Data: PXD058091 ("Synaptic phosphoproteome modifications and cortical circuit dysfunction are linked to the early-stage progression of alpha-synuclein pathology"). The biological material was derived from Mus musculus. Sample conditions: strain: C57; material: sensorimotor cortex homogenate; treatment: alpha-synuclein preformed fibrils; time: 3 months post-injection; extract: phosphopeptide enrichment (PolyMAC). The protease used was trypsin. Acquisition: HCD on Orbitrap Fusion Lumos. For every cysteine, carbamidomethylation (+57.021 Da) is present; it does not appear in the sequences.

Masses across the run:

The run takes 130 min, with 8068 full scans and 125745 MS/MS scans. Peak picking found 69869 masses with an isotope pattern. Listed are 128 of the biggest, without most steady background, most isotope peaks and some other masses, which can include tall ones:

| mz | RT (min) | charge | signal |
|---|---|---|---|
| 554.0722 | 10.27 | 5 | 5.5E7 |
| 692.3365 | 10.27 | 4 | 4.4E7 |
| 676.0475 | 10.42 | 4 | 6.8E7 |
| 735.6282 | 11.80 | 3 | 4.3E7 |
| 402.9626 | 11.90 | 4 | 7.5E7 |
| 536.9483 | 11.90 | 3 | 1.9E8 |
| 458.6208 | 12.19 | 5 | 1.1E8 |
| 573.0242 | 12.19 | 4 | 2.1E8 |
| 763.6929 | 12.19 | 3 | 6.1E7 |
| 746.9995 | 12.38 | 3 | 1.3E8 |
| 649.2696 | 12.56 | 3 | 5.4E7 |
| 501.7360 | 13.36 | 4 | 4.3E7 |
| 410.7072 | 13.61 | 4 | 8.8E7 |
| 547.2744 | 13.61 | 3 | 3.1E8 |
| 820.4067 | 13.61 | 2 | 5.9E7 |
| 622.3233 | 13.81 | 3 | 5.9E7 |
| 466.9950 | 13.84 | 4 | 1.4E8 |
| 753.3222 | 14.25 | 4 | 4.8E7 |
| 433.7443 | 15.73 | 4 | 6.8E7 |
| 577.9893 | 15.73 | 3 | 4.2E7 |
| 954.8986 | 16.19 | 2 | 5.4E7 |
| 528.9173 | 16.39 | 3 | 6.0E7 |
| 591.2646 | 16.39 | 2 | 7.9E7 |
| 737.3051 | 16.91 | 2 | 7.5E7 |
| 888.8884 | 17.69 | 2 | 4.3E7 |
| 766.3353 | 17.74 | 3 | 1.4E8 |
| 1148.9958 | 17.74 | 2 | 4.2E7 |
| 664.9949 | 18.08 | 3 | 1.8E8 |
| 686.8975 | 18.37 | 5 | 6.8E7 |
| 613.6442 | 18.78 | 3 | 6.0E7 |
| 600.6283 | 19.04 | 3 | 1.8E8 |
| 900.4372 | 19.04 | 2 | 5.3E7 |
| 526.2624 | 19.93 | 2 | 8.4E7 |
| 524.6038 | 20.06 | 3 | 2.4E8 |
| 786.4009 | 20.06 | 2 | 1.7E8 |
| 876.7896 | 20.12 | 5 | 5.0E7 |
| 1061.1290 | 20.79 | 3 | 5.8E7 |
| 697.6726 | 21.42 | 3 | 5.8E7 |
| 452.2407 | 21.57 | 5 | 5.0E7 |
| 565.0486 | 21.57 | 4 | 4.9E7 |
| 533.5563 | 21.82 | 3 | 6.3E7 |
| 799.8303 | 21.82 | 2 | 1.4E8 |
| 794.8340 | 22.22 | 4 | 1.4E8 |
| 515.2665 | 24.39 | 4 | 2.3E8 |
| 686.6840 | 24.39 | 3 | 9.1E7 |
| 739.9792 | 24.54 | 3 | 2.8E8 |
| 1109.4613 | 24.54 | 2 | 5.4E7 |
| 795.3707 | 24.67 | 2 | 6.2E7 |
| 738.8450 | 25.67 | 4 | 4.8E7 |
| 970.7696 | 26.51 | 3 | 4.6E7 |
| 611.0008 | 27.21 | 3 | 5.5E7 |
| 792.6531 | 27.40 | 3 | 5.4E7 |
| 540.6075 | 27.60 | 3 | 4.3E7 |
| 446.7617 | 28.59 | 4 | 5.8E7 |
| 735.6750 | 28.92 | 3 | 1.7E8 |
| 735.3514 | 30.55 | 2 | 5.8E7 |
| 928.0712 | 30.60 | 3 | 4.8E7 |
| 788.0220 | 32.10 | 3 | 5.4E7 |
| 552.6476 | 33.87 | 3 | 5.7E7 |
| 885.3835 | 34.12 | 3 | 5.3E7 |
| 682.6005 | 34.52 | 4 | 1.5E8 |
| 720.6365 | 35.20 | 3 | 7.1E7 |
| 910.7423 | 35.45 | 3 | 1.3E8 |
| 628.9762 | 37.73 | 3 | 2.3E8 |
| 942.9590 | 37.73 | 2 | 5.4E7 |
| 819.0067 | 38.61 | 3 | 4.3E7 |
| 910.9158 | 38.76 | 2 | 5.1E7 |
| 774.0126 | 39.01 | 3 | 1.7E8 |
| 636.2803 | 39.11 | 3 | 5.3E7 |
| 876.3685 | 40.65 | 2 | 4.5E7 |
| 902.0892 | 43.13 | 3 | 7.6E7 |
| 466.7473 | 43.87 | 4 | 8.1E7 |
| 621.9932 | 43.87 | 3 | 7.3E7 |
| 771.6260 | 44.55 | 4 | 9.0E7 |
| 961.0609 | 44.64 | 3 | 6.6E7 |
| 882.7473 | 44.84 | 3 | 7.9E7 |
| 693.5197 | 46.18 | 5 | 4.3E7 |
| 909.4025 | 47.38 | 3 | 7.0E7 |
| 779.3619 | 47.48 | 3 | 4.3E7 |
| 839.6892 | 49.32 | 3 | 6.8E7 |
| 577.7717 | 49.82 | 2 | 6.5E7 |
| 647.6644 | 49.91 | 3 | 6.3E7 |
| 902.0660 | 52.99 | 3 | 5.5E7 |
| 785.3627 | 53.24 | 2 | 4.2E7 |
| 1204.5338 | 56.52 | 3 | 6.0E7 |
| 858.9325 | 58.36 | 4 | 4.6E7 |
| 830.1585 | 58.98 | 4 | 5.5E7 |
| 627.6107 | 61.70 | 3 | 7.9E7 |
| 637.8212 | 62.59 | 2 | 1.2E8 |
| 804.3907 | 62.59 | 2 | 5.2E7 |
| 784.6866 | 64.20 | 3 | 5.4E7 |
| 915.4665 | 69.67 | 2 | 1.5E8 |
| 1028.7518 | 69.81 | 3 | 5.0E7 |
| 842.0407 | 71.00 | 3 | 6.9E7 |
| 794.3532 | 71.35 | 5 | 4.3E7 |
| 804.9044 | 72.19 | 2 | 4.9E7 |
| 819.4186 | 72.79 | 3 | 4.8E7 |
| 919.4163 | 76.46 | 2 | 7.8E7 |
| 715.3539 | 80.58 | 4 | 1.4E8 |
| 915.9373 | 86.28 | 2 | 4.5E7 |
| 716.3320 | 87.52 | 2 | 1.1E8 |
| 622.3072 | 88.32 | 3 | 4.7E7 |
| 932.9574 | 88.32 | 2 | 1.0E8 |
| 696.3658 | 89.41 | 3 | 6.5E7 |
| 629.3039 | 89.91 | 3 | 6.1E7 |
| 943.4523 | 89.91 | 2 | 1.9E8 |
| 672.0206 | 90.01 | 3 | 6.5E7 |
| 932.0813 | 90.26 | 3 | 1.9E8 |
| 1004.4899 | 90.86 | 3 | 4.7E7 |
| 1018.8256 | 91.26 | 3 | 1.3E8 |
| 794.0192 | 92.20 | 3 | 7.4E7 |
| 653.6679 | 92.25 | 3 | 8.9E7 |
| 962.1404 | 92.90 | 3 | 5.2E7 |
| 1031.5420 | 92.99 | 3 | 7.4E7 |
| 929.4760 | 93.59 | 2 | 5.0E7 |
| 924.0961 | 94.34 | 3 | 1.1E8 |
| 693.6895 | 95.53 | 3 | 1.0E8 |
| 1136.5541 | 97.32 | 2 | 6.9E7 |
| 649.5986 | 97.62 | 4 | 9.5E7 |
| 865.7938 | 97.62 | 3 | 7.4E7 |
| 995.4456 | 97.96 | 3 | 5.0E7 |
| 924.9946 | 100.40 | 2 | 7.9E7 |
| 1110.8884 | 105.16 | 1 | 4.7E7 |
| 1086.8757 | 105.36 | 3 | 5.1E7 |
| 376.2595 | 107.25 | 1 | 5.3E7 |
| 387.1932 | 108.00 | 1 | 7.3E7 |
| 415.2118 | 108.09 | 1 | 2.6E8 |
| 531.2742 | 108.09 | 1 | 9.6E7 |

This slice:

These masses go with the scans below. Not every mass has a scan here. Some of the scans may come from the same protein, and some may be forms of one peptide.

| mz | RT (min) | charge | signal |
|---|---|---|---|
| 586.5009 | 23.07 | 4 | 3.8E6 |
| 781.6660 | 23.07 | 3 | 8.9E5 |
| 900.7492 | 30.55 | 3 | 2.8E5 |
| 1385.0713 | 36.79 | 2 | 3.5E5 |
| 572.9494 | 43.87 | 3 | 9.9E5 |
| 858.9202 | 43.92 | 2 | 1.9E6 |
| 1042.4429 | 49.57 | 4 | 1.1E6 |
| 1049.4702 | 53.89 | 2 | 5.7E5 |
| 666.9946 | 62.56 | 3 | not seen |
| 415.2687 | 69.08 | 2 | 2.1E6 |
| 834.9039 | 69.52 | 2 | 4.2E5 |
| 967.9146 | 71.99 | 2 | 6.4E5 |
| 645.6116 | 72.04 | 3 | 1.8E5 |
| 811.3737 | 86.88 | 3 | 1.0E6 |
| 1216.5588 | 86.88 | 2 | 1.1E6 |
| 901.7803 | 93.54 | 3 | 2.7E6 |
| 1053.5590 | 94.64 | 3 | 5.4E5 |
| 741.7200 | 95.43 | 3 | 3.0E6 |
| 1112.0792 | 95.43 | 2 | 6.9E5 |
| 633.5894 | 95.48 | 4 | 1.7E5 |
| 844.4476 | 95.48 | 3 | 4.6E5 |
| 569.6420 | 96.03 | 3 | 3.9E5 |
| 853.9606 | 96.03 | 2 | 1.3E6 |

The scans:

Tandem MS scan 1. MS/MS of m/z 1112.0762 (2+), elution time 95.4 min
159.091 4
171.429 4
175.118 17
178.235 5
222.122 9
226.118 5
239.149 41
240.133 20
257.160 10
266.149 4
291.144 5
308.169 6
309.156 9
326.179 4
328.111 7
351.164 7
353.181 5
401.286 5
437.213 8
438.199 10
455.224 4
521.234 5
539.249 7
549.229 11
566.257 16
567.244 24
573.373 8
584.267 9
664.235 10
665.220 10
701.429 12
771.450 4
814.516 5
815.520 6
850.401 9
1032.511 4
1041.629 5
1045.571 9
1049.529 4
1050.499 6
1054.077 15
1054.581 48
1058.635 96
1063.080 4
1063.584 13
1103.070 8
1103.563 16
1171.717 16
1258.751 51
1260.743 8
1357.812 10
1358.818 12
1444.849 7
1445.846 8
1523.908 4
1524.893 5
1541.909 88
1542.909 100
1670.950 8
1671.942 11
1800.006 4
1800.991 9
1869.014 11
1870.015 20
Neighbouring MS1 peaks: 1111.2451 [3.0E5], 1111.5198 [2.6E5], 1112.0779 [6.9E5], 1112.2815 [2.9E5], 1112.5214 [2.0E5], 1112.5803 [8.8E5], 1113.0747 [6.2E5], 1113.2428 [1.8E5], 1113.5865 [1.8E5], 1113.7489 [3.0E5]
Sequence: QKS[Phospho]EEPSVSLPFLQTALLR
Confidence: 99%
Peak labels:
mz,ion
175.118,y1
239.149,b2-18
240.133,b2-17
257.160,b2
326.179,b3-98
401.286,y3
455.224,b4-98
573.373,y5
584.267,b5-98
664.235,b5-18
665.220,b5-17
701.429,y6
771.450,y14^2+
814.516,y7
1058.635,y9
1063.080,p-98^2+
1103.070,p-18^2+
1103.563,p-17^2+
1171.717,y10
1258.751,y11
1357.812,y12
1358.818,y12 isotope
1444.849,y13
1445.846,y13 isotope
1523.908,y14-18
1524.893,y14-17
1541.909,y14
1542.909,y14 isotope
1670.950,y15
1671.942,y15 isotope
1800.006,y16
1869.014,y17-98
1870.015,y17-98 isotope

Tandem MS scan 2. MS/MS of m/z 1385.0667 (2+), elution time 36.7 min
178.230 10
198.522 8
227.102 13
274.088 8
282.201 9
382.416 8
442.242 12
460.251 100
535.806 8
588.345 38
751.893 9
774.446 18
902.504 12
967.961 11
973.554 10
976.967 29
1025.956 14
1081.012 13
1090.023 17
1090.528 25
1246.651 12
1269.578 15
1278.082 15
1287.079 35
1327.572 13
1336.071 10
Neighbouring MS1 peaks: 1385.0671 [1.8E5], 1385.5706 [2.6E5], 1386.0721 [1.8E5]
Sequence: GYSSPEPDIQDS[Phospho]S[Phospho]GSEAQSVKPSTR
Confidence: 25%
Not ruled out: GYSS[Phospho]PEPDIQDS[Phospho]SGSEAQSVKPSTR, 10%; GYSSPEPDIQDS[Phospho]SGS[Phospho]EAQSVKPSTR, 10%; GYSS[Phospho]PEPDIQDSS[Phospho]GSEAQSVKPSTR, 10%
The fragments leave the site open.
Peak labels (first sequence):
mz,ion
227.102,int PE
442.242,y4-18
460.251,y4
588.345,y5
774.446,y7
902.504,y8
1025.956,y19-98^2+
1336.071,p-98^2+

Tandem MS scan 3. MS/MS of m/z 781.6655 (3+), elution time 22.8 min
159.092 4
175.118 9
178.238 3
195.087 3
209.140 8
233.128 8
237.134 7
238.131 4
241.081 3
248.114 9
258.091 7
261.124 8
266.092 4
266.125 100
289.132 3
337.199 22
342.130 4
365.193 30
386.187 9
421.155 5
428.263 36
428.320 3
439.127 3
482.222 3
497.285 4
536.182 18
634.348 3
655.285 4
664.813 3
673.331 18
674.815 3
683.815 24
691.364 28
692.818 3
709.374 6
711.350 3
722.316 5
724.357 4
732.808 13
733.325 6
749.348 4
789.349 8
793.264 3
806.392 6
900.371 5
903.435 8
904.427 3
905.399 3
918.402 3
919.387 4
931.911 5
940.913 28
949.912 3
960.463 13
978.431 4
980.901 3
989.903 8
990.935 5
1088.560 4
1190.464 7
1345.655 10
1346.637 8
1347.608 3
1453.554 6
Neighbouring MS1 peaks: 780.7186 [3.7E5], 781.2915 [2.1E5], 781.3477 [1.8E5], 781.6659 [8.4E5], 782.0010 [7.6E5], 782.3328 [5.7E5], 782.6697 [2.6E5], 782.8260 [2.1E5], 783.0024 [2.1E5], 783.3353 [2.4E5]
Sequence: AGHVPYCDPCKGPN[Deamidated]GHS[Phospho]PGVR
Confidence: 90%
Peak labels:
mz,ion
175.118,y1
195.087,int GH
209.140,int HV-28
233.128,int PY-28
237.134,int HV
238.131,a3
248.114,b3-18
258.091,int PC
261.124,int PY
266.125,b3
289.132,y5-18^2+
337.199,a4
365.193,b4
386.187,int PCK
421.155,int PYC
428.263,y4
439.127,int YCD
497.285,y5-98
536.182,int PYCD
634.348,y6-98
655.285,int PCKGPN[Deamidated]
673.331,y13-98^2+
691.364,y7-98
722.316,y13^2+
789.349,y7
793.264,int PYCDPC
806.392,y8-98
900.371,b8
903.435,y9-98
940.913,y17-98^2+
960.463,y10-98
980.901,y17-18^2+
989.903,y17^2+
1088.560,y11-98
1345.655,y13-98

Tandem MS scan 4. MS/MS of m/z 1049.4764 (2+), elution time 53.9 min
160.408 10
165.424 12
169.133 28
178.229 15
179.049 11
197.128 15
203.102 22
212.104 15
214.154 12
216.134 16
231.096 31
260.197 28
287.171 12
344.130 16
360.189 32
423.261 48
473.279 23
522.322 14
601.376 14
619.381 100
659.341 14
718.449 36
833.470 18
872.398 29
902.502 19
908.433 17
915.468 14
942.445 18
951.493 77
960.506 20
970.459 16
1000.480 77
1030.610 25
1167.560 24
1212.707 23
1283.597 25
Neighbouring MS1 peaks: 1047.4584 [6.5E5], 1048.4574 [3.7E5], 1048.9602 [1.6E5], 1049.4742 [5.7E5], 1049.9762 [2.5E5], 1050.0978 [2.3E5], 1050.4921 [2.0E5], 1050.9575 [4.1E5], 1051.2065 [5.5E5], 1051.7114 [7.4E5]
Sequence: TEEDSKS[Phospho]IKS[Phospho]DVPVYLK
Confidence: 50%
Not ruled out: TEEDS[Phospho]KSIKS[Phospho]DVPVYLK, 40%
The fragments leave the site open.
Peak labels (first sequence):
mz,ion
169.133,int VP-28
197.128,int VP
203.102,a2
216.134,int SK
231.096,b2
260.197,y2
360.189,int PVY
423.261,y3
473.279,int PVYL
522.322,y4
619.381,y5
718.449,y6
833.470,y7
872.398,b8-98
902.502,y8-98
1000.480,y8
1030.610,y9-98

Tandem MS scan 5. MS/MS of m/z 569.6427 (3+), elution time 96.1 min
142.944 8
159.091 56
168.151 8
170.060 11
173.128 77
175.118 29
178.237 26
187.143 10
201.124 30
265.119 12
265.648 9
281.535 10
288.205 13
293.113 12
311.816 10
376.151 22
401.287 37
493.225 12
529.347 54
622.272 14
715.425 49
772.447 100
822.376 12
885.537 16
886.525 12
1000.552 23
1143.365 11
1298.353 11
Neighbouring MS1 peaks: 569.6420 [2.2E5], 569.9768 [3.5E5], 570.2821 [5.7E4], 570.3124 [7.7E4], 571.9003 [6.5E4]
Sequence: TVYETLDIGWQLLR
Confidence: 99%
Peak labels:
mz,ion
159.091,W immonium
173.128,a2
175.118,y1
201.124,b2
265.119,int YE-28
288.205,y2
293.113,int YE
401.287,y3
493.225,b4
529.347,y4
715.425,y5
772.447,y6
822.376,b7
885.537,y7
1000.552,y8

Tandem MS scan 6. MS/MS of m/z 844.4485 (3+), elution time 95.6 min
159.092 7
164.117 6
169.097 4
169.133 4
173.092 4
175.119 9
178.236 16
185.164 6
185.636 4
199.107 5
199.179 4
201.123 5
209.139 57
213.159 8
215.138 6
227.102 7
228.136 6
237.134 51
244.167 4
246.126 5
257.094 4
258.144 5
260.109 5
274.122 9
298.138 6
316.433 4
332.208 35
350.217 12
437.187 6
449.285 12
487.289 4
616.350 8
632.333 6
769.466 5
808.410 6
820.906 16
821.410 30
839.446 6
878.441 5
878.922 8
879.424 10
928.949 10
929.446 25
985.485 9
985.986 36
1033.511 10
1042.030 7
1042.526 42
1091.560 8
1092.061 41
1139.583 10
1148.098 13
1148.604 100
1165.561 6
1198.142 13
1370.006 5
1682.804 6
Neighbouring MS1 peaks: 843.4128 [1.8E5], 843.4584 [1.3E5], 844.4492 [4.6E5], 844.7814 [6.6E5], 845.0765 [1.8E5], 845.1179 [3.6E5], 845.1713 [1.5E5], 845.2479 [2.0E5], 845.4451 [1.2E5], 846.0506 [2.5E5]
Sequence: HVLVILTDMSSYAEALREVSAAR
Confidence: 90%
Peak labels:
mz,ion
175.119,y1
209.139,a2
237.134,b2
258.144,int VSA
332.208,b3-18
350.217,b3
449.285,b4
632.333,y6
820.906,y15^2+
821.410,y15^2+ isotope
928.949,y17^2+
985.485,y18^2+
1033.511,y19-17^2+
1042.030,y19^2+
1091.560,y20^2+
1139.583,y21-17^2+
1148.098,y21^2+

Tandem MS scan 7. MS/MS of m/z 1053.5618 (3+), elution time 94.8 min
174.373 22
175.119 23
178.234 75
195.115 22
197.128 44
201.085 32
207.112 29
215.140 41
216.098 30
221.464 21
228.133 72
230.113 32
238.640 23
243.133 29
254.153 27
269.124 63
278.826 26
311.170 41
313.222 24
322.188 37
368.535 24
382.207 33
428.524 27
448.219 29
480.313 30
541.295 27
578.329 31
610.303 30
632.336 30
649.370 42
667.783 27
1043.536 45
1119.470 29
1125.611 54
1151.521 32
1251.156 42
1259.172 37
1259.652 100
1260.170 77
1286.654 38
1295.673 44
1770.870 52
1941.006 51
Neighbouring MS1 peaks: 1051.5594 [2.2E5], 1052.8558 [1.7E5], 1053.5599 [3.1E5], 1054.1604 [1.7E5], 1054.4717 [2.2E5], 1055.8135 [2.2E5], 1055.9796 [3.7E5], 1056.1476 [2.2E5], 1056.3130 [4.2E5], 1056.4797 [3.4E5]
Sequence: LGGLTQAPGNPVLAVQIN[Deamidated]QDKNFAFLEFR
Confidence: 45%
Not ruled out: LGGLTQAPGNPVLAVQ[Deamidated]INQDKNFAFLEFR, 25%; LGGLTQAPGNPVLAVQINQ[Deamidated]DKNFAFLEFR, 20%
The fragments leave the site open.
Peak labels (first sequence):
mz,ion
175.119,y1
228.133,b3
269.124,int PGN
311.170,int NPV
322.188,y2
578.329,int PGNPVL
1043.536,y8
1125.611,y19^2+
1251.156,y22-17^2+
1259.652,y22^2+
1286.654,y10
1770.870,y14
1941.006,y16

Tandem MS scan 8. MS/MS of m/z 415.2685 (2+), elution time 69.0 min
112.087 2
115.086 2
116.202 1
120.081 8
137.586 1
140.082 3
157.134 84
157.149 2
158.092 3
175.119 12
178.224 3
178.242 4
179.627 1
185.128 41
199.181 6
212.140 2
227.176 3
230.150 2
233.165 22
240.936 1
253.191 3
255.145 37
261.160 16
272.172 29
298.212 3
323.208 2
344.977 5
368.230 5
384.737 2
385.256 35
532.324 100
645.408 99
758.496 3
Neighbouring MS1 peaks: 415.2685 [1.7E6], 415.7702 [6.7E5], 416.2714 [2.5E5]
Sequence: ALLFIPR
Confidence: 90%
Peak labels:
mz,ion
112.087,R-17 immonium
120.081,F immonium
157.134,a2
158.092,y1-17
175.119,y1
185.128,b2
199.181,int LL-28
227.176,int LL
233.165,int LF-28
255.145,y2-17
261.160,int LF
272.172,y2
298.212,b3
323.208,y5^2+
368.230,y3-17
385.256,y3
532.324,y4
645.408,y5
758.496,y6

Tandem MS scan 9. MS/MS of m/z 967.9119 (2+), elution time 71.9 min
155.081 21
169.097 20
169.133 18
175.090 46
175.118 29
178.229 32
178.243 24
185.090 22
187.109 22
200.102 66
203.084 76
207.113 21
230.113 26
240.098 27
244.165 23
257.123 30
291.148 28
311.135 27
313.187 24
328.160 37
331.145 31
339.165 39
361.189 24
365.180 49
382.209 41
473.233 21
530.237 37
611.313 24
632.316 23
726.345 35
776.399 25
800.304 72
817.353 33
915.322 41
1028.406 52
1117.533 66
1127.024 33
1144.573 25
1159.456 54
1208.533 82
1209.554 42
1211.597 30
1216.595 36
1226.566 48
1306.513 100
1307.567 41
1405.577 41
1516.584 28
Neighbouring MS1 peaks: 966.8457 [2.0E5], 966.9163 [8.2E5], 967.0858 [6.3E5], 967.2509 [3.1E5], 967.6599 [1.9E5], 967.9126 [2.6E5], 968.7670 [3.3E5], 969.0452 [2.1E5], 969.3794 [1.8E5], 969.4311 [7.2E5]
Sequence: AMAQQVFMLDTQCS[Phospho]PK
Confidence: 99%
Peak labels:
mz,ion
175.090,a2
200.102,int AQ
203.084,b2
230.113,int TQ
244.165,y2
257.123,int QQ
313.187,y3-98
328.160,int AQQ
530.237,b5
800.304,y6
817.353,y7-98
915.322,y7
1028.406,y8
1159.456,y9
1208.533,y10-98
1306.513,y10
1405.577,y11

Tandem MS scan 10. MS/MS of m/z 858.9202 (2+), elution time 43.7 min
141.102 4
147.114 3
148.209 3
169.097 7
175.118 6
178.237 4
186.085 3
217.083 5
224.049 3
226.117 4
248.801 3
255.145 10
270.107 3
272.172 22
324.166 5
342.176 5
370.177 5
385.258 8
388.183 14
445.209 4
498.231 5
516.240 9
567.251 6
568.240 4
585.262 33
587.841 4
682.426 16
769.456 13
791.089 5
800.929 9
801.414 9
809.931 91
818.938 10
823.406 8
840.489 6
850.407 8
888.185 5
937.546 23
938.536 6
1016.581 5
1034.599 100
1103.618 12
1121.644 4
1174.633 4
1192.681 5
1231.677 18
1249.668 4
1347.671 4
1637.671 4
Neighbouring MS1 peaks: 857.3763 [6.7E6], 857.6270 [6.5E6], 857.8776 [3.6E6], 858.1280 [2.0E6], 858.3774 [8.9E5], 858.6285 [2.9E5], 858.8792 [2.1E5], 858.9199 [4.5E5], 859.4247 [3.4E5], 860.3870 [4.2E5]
Sequence: KGSDGAS[Phospho]PPASPSIIPR
Confidence: 99%
Peak labels:
mz,ion
169.097,b2-17
175.118,y1
255.145,b3-18
272.172,y2
385.258,y3
388.183,b4
445.209,b5
498.231,b6-18
516.240,b6
585.262,b7-98
682.426,y6
769.456,y7
809.931,p-98^2+
840.489,y8
850.407,p-17^2+
937.546,y9
1016.581,y10-18
1034.599,y10
1103.618,y11-98
1231.677,y13-98

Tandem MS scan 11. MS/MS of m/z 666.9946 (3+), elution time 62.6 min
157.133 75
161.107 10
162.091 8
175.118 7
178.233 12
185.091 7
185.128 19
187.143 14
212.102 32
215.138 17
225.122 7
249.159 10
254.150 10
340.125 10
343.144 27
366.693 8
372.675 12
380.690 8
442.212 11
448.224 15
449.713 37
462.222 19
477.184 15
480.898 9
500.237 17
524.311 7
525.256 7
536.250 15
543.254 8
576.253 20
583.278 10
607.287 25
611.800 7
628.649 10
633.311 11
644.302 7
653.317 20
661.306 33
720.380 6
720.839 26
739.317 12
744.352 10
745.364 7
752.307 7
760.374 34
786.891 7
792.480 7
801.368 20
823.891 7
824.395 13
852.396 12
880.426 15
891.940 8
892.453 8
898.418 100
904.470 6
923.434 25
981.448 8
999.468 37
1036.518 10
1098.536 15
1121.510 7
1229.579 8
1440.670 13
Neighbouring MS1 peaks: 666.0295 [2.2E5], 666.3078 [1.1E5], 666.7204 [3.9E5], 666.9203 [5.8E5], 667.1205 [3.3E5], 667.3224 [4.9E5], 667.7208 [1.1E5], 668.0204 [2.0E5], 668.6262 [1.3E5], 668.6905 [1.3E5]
Sequence: LY[Phospho]DLAGPSSIESEPRKR via the M+1 peak
Confidence: 20%
Not ruled out: LYDLAGPSSIES[Phospho]EPRKR via the M+1 peak, 10%
The fragments leave the site open.
Peak labels (first sequence):
mz,ion
175.118,y1

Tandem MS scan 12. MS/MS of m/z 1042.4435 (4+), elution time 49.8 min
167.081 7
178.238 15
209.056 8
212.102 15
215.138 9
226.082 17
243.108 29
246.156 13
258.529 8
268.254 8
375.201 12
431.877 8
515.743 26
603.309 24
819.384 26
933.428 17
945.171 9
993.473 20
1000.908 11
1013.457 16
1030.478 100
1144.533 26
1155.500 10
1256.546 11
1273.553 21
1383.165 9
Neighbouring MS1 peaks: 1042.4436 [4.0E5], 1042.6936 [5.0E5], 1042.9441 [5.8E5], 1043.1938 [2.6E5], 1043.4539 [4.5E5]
Sequence: NQATSASSEKDNDDDQS[Phospho]DKGTYTIELENPNSEEVEAR
Confidence: 15%
Not ruled out: NQATSAS[Phospho]SEKDNDDDQSDKGTYTIELENPNSEEVEAR, 15%; NQATS[Phospho]ASSEKDNDDDQSDKGTYTIELENPNSEEVEAR, 15%; NQATSASS[Phospho]EKDNDDDQSDKGTYTIELENPNSEEVEAR, 15%
The fragments leave the site open.
Peak labels (first sequence):
mz,ion
212.102,int NP
215.138,int TI
226.082,b2-17
243.108,b2
246.156,y2
375.201,y3
515.743,y9^2+
603.309,y5
819.384,y7
933.428,y8
1013.457,y9-17
1030.478,y9
1256.546,y11-17
1273.553,y11

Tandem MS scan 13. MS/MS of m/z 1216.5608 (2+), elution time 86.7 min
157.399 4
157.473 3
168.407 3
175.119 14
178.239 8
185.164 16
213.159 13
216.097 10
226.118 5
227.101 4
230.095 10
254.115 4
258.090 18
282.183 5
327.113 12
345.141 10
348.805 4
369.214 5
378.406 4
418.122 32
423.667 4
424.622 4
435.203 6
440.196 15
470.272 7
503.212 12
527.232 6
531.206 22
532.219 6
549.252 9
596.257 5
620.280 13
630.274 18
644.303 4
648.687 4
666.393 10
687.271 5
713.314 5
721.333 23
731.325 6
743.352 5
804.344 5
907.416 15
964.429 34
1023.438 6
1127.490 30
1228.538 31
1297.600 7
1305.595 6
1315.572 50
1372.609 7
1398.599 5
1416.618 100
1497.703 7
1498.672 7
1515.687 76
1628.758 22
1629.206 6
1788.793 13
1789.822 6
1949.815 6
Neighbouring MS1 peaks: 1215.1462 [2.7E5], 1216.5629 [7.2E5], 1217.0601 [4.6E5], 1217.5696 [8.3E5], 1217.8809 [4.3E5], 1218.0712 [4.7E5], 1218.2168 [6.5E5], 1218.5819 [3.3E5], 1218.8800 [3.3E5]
Sequence: LVSSPCCIVTSTYGWTANMER
Confidence: 99%
Peak labels:
mz,ion
175.119,y1
185.164,a2
213.159,b2
230.095,int PC-28
258.090,int PC
282.183,b3-18
369.214,b4-18
418.122,int PCC
435.203,y3
531.206,int PCCI
532.219,y4-17
549.252,y4
620.280,y5
630.274,int PCCIV
644.303,b6
721.333,y6
731.325,int PCCIVT
804.344,b7
907.416,y7
964.429,y8
1023.438,y17^2+
1127.490,y9
1228.538,y10
1305.595,b12
1315.572,y11
1398.599,y12-18
1416.618,y12
1497.703,y13-18
1498.672,y13-17
1515.687,y13
1628.758,y14
1788.793,y15

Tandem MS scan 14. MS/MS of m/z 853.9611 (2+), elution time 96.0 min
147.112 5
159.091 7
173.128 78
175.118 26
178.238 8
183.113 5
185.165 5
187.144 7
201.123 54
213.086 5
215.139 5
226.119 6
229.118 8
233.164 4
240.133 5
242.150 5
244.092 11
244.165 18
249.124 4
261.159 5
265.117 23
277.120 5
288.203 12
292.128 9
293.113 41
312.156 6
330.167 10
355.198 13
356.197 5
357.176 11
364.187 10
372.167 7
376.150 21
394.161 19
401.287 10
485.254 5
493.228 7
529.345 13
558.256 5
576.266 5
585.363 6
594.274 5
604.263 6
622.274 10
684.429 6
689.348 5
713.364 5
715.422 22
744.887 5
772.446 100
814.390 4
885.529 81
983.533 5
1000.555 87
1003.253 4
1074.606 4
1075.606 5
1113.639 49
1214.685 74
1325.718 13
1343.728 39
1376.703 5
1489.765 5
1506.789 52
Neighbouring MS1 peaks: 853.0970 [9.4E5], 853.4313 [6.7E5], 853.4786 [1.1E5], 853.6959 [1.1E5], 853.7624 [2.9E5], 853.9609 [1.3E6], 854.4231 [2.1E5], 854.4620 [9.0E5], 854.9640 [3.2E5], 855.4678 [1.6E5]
Same neutral mass as scan 5, in a different charge state and at about the same time. Shared peaks include scan 5's y1, y2, y3, y4, y5, y6, y7 and y8.
Sequence: TVYETLDIGWQLLR
Confidence: 99%
Peak labels:
mz,ion
159.091,W immonium
173.128,a2
175.118,y1
183.113,b2-18
187.144,int TL-28
201.123,b2
215.139,int TL
229.118,int LD
242.150,int QL
265.117,int YE-28
288.203,y2
293.113,int YE
312.156,int TLD-18
330.167,int TLD
364.187,b3
372.167,int GWQ
376.150,int YET-18
394.161,int YET
401.287,y3
493.228,b4
529.345,y4
576.266,b5-18
594.274,b5
689.348,b6-18
715.422,y5
744.887,y12-18^2+
772.446,y6
885.529,y7
983.533,y8-17
1000.555,y8
1113.639,y9
1214.685,y10
1325.718,y11-18
1343.728,y11
1489.765,y12-17
1506.789,y12

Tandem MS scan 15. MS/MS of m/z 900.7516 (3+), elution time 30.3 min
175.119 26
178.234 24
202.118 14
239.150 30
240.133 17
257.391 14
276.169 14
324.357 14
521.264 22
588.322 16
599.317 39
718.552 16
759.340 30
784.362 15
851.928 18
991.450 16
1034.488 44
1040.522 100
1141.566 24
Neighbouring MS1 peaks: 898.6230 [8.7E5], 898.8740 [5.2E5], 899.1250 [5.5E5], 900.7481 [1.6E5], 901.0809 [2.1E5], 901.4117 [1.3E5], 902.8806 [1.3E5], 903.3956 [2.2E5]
Sequence: QKSSPVNNHSS[Phospho]PSQTPALCPPETR via the M+1 peak
Confidence: 30%
Not ruled out: QKSS[Phospho]PVNNHSSPSQTPALCPPETR via the M+1 peak, 30%; QKSSPVNNHS[Phospho]SPSQTPALCPPETR via the M+1 peak, 10%; QKS[Phospho]SPVNNHSSPSQTPALCPPETR via the M+1 peak, 5%
The fragments leave the site open.
Peak labels (first sequence):
mz,ion
175.119,y1
239.150,b2-18
240.133,b2-17
276.169,y2
599.317,y5
759.340,y6
1040.522,y9
1141.566,y10

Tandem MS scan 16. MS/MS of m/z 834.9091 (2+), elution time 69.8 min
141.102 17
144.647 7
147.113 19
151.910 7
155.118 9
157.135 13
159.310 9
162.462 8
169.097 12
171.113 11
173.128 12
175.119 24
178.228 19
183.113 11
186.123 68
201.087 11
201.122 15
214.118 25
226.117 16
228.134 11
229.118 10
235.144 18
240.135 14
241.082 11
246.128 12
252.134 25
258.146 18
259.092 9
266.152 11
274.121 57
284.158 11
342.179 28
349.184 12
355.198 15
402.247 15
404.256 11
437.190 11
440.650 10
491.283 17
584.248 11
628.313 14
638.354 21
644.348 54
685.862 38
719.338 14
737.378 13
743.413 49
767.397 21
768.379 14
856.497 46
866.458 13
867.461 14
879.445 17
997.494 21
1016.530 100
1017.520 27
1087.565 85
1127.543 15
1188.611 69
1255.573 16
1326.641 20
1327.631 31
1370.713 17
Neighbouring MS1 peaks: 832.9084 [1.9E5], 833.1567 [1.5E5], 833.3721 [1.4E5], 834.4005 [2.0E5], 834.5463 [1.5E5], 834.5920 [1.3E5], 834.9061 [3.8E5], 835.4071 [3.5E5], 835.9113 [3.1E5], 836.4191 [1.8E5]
Sequence: VTS[Phospho]LTACLVNQNLR
Confidence: 98%
Peak labels:
mz,ion
173.128,a2
175.119,y1
183.113,b2-18
201.122,b2
402.247,y3
644.348,y5
685.862,y12-98^2+
743.413,y6
856.497,y7
1016.530,y8
1087.565,y9
1188.611,y10
1370.713,y12-98
Probable second peptide in the scan: NVQAEEMVEFSSGLK [z=2] - y1 147.113, b2 214.118, b3 342.179, y5 491.283, y6 638.354, y7 767.397, y8 866.458, y9 997.494

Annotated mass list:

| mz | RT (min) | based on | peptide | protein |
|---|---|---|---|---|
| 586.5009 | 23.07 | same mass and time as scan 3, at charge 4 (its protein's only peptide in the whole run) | AGHVPYCDPCKGPN[Deamidated]GHS[Phospho]PGVR | Zfyve1 (rests on one peptide) |
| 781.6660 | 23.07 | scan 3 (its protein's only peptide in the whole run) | AGHVPYCDPCKGPN[Deamidated]GHS[Phospho]PGVR | Zfyve1 (rests on one peptide) |
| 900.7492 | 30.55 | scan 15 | QKSSPVNNHSS[Phospho]PSQTPALCPPETR via the M+1 peak (only a guess) | Cep170, if the peptide is right |
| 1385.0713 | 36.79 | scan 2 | GYSSPEPDIQDS[Phospho]S[Phospho]GSEAQSVKPSTR (only a guess) | Osbpl8, if the peptide is right |
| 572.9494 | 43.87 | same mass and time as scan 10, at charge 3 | KGSDGAS[Phospho]PPASPSIIPR | Map3k10 |
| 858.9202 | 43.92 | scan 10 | KGSDGAS[Phospho]PPASPSIIPR | Map3k10 |
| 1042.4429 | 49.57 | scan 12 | NQATSASSEKDNDDDQS[Phospho]DKGTYTIELENPNSEEVEAR (only a guess) | Cep170, if the peptide is right |
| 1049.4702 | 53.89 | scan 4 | TEEDSKS[Phospho]IKS[Phospho]DVPVYLK (site uncertain) | Cep170 |
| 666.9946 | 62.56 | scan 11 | LY[Phospho]DLAGPSSIESEPRKR via the M+1 peak (only a guess) | Arfgef3, if the peptide is right |
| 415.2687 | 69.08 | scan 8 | ALLFIPR | Hsp90ab1 (or a close relative) |
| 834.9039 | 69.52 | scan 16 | VTS[Phospho]LTACLVNQNLR | Thy1 |
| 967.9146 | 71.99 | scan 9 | AMAQQVFMLDTQCS[Phospho]PK | Arfgef3 |
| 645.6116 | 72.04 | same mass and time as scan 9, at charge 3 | AMAQQVFMLDTQCS[Phospho]PK | Arfgef3 |
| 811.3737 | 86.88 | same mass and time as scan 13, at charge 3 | LVSSPCCIVTSTYGWTANMER | Hsp90ab1 |
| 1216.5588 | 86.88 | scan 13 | LVSSPCCIVTSTYGWTANMER | Hsp90ab1 |
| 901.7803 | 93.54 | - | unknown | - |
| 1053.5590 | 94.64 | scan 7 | LGGLTQAPGNPVLAVQIN[Deamidated]QDKNFAFLEFR (site uncertain) | U2af2 |
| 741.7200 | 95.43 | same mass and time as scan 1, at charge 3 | QKS[Phospho]EEPSVSLPFLQTALLR | Cep170 |
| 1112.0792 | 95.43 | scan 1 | QKS[Phospho]EEPSVSLPFLQTALLR | Cep170 |
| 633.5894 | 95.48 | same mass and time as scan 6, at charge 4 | HVLVILTDMSSYAEALREVSAAR | Atp6v1b2 (or a close relative) |
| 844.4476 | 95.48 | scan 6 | HVLVILTDMSSYAEALREVSAAR | Atp6v1b2 (or a close relative) |
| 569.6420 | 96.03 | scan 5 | TVYETLDIGWQLLR | Atp6v1b2 |
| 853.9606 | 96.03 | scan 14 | TVYETLDIGWQLLR | Atp6v1b2 |

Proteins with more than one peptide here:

- Scans 1 and 4: 2 peptides of Centrosomal protein of 170 kDa (Cep170, Q6A065). These scans cover residues 349-365 and 441-459 of its 1588 residues. Scans 12 and 15 may belong here too.
- Scans 5, 6 and 14: 2 peptides of V-type proton ATPase subunit B, brain isoform (Atp6v1b2, P62814). These scans cover residues 292-314 and 472-485 of its 511 residues. 1 of the peptides could also come from a close relative.
- Scans 8 and 13: 2 peptides of Heat shock protein HSP 90-beta (Hsp90ab1, P11499). These scans cover residues 331-337 and 584-604 of its 724 residues. 1 of the peptides could also come from a close relative.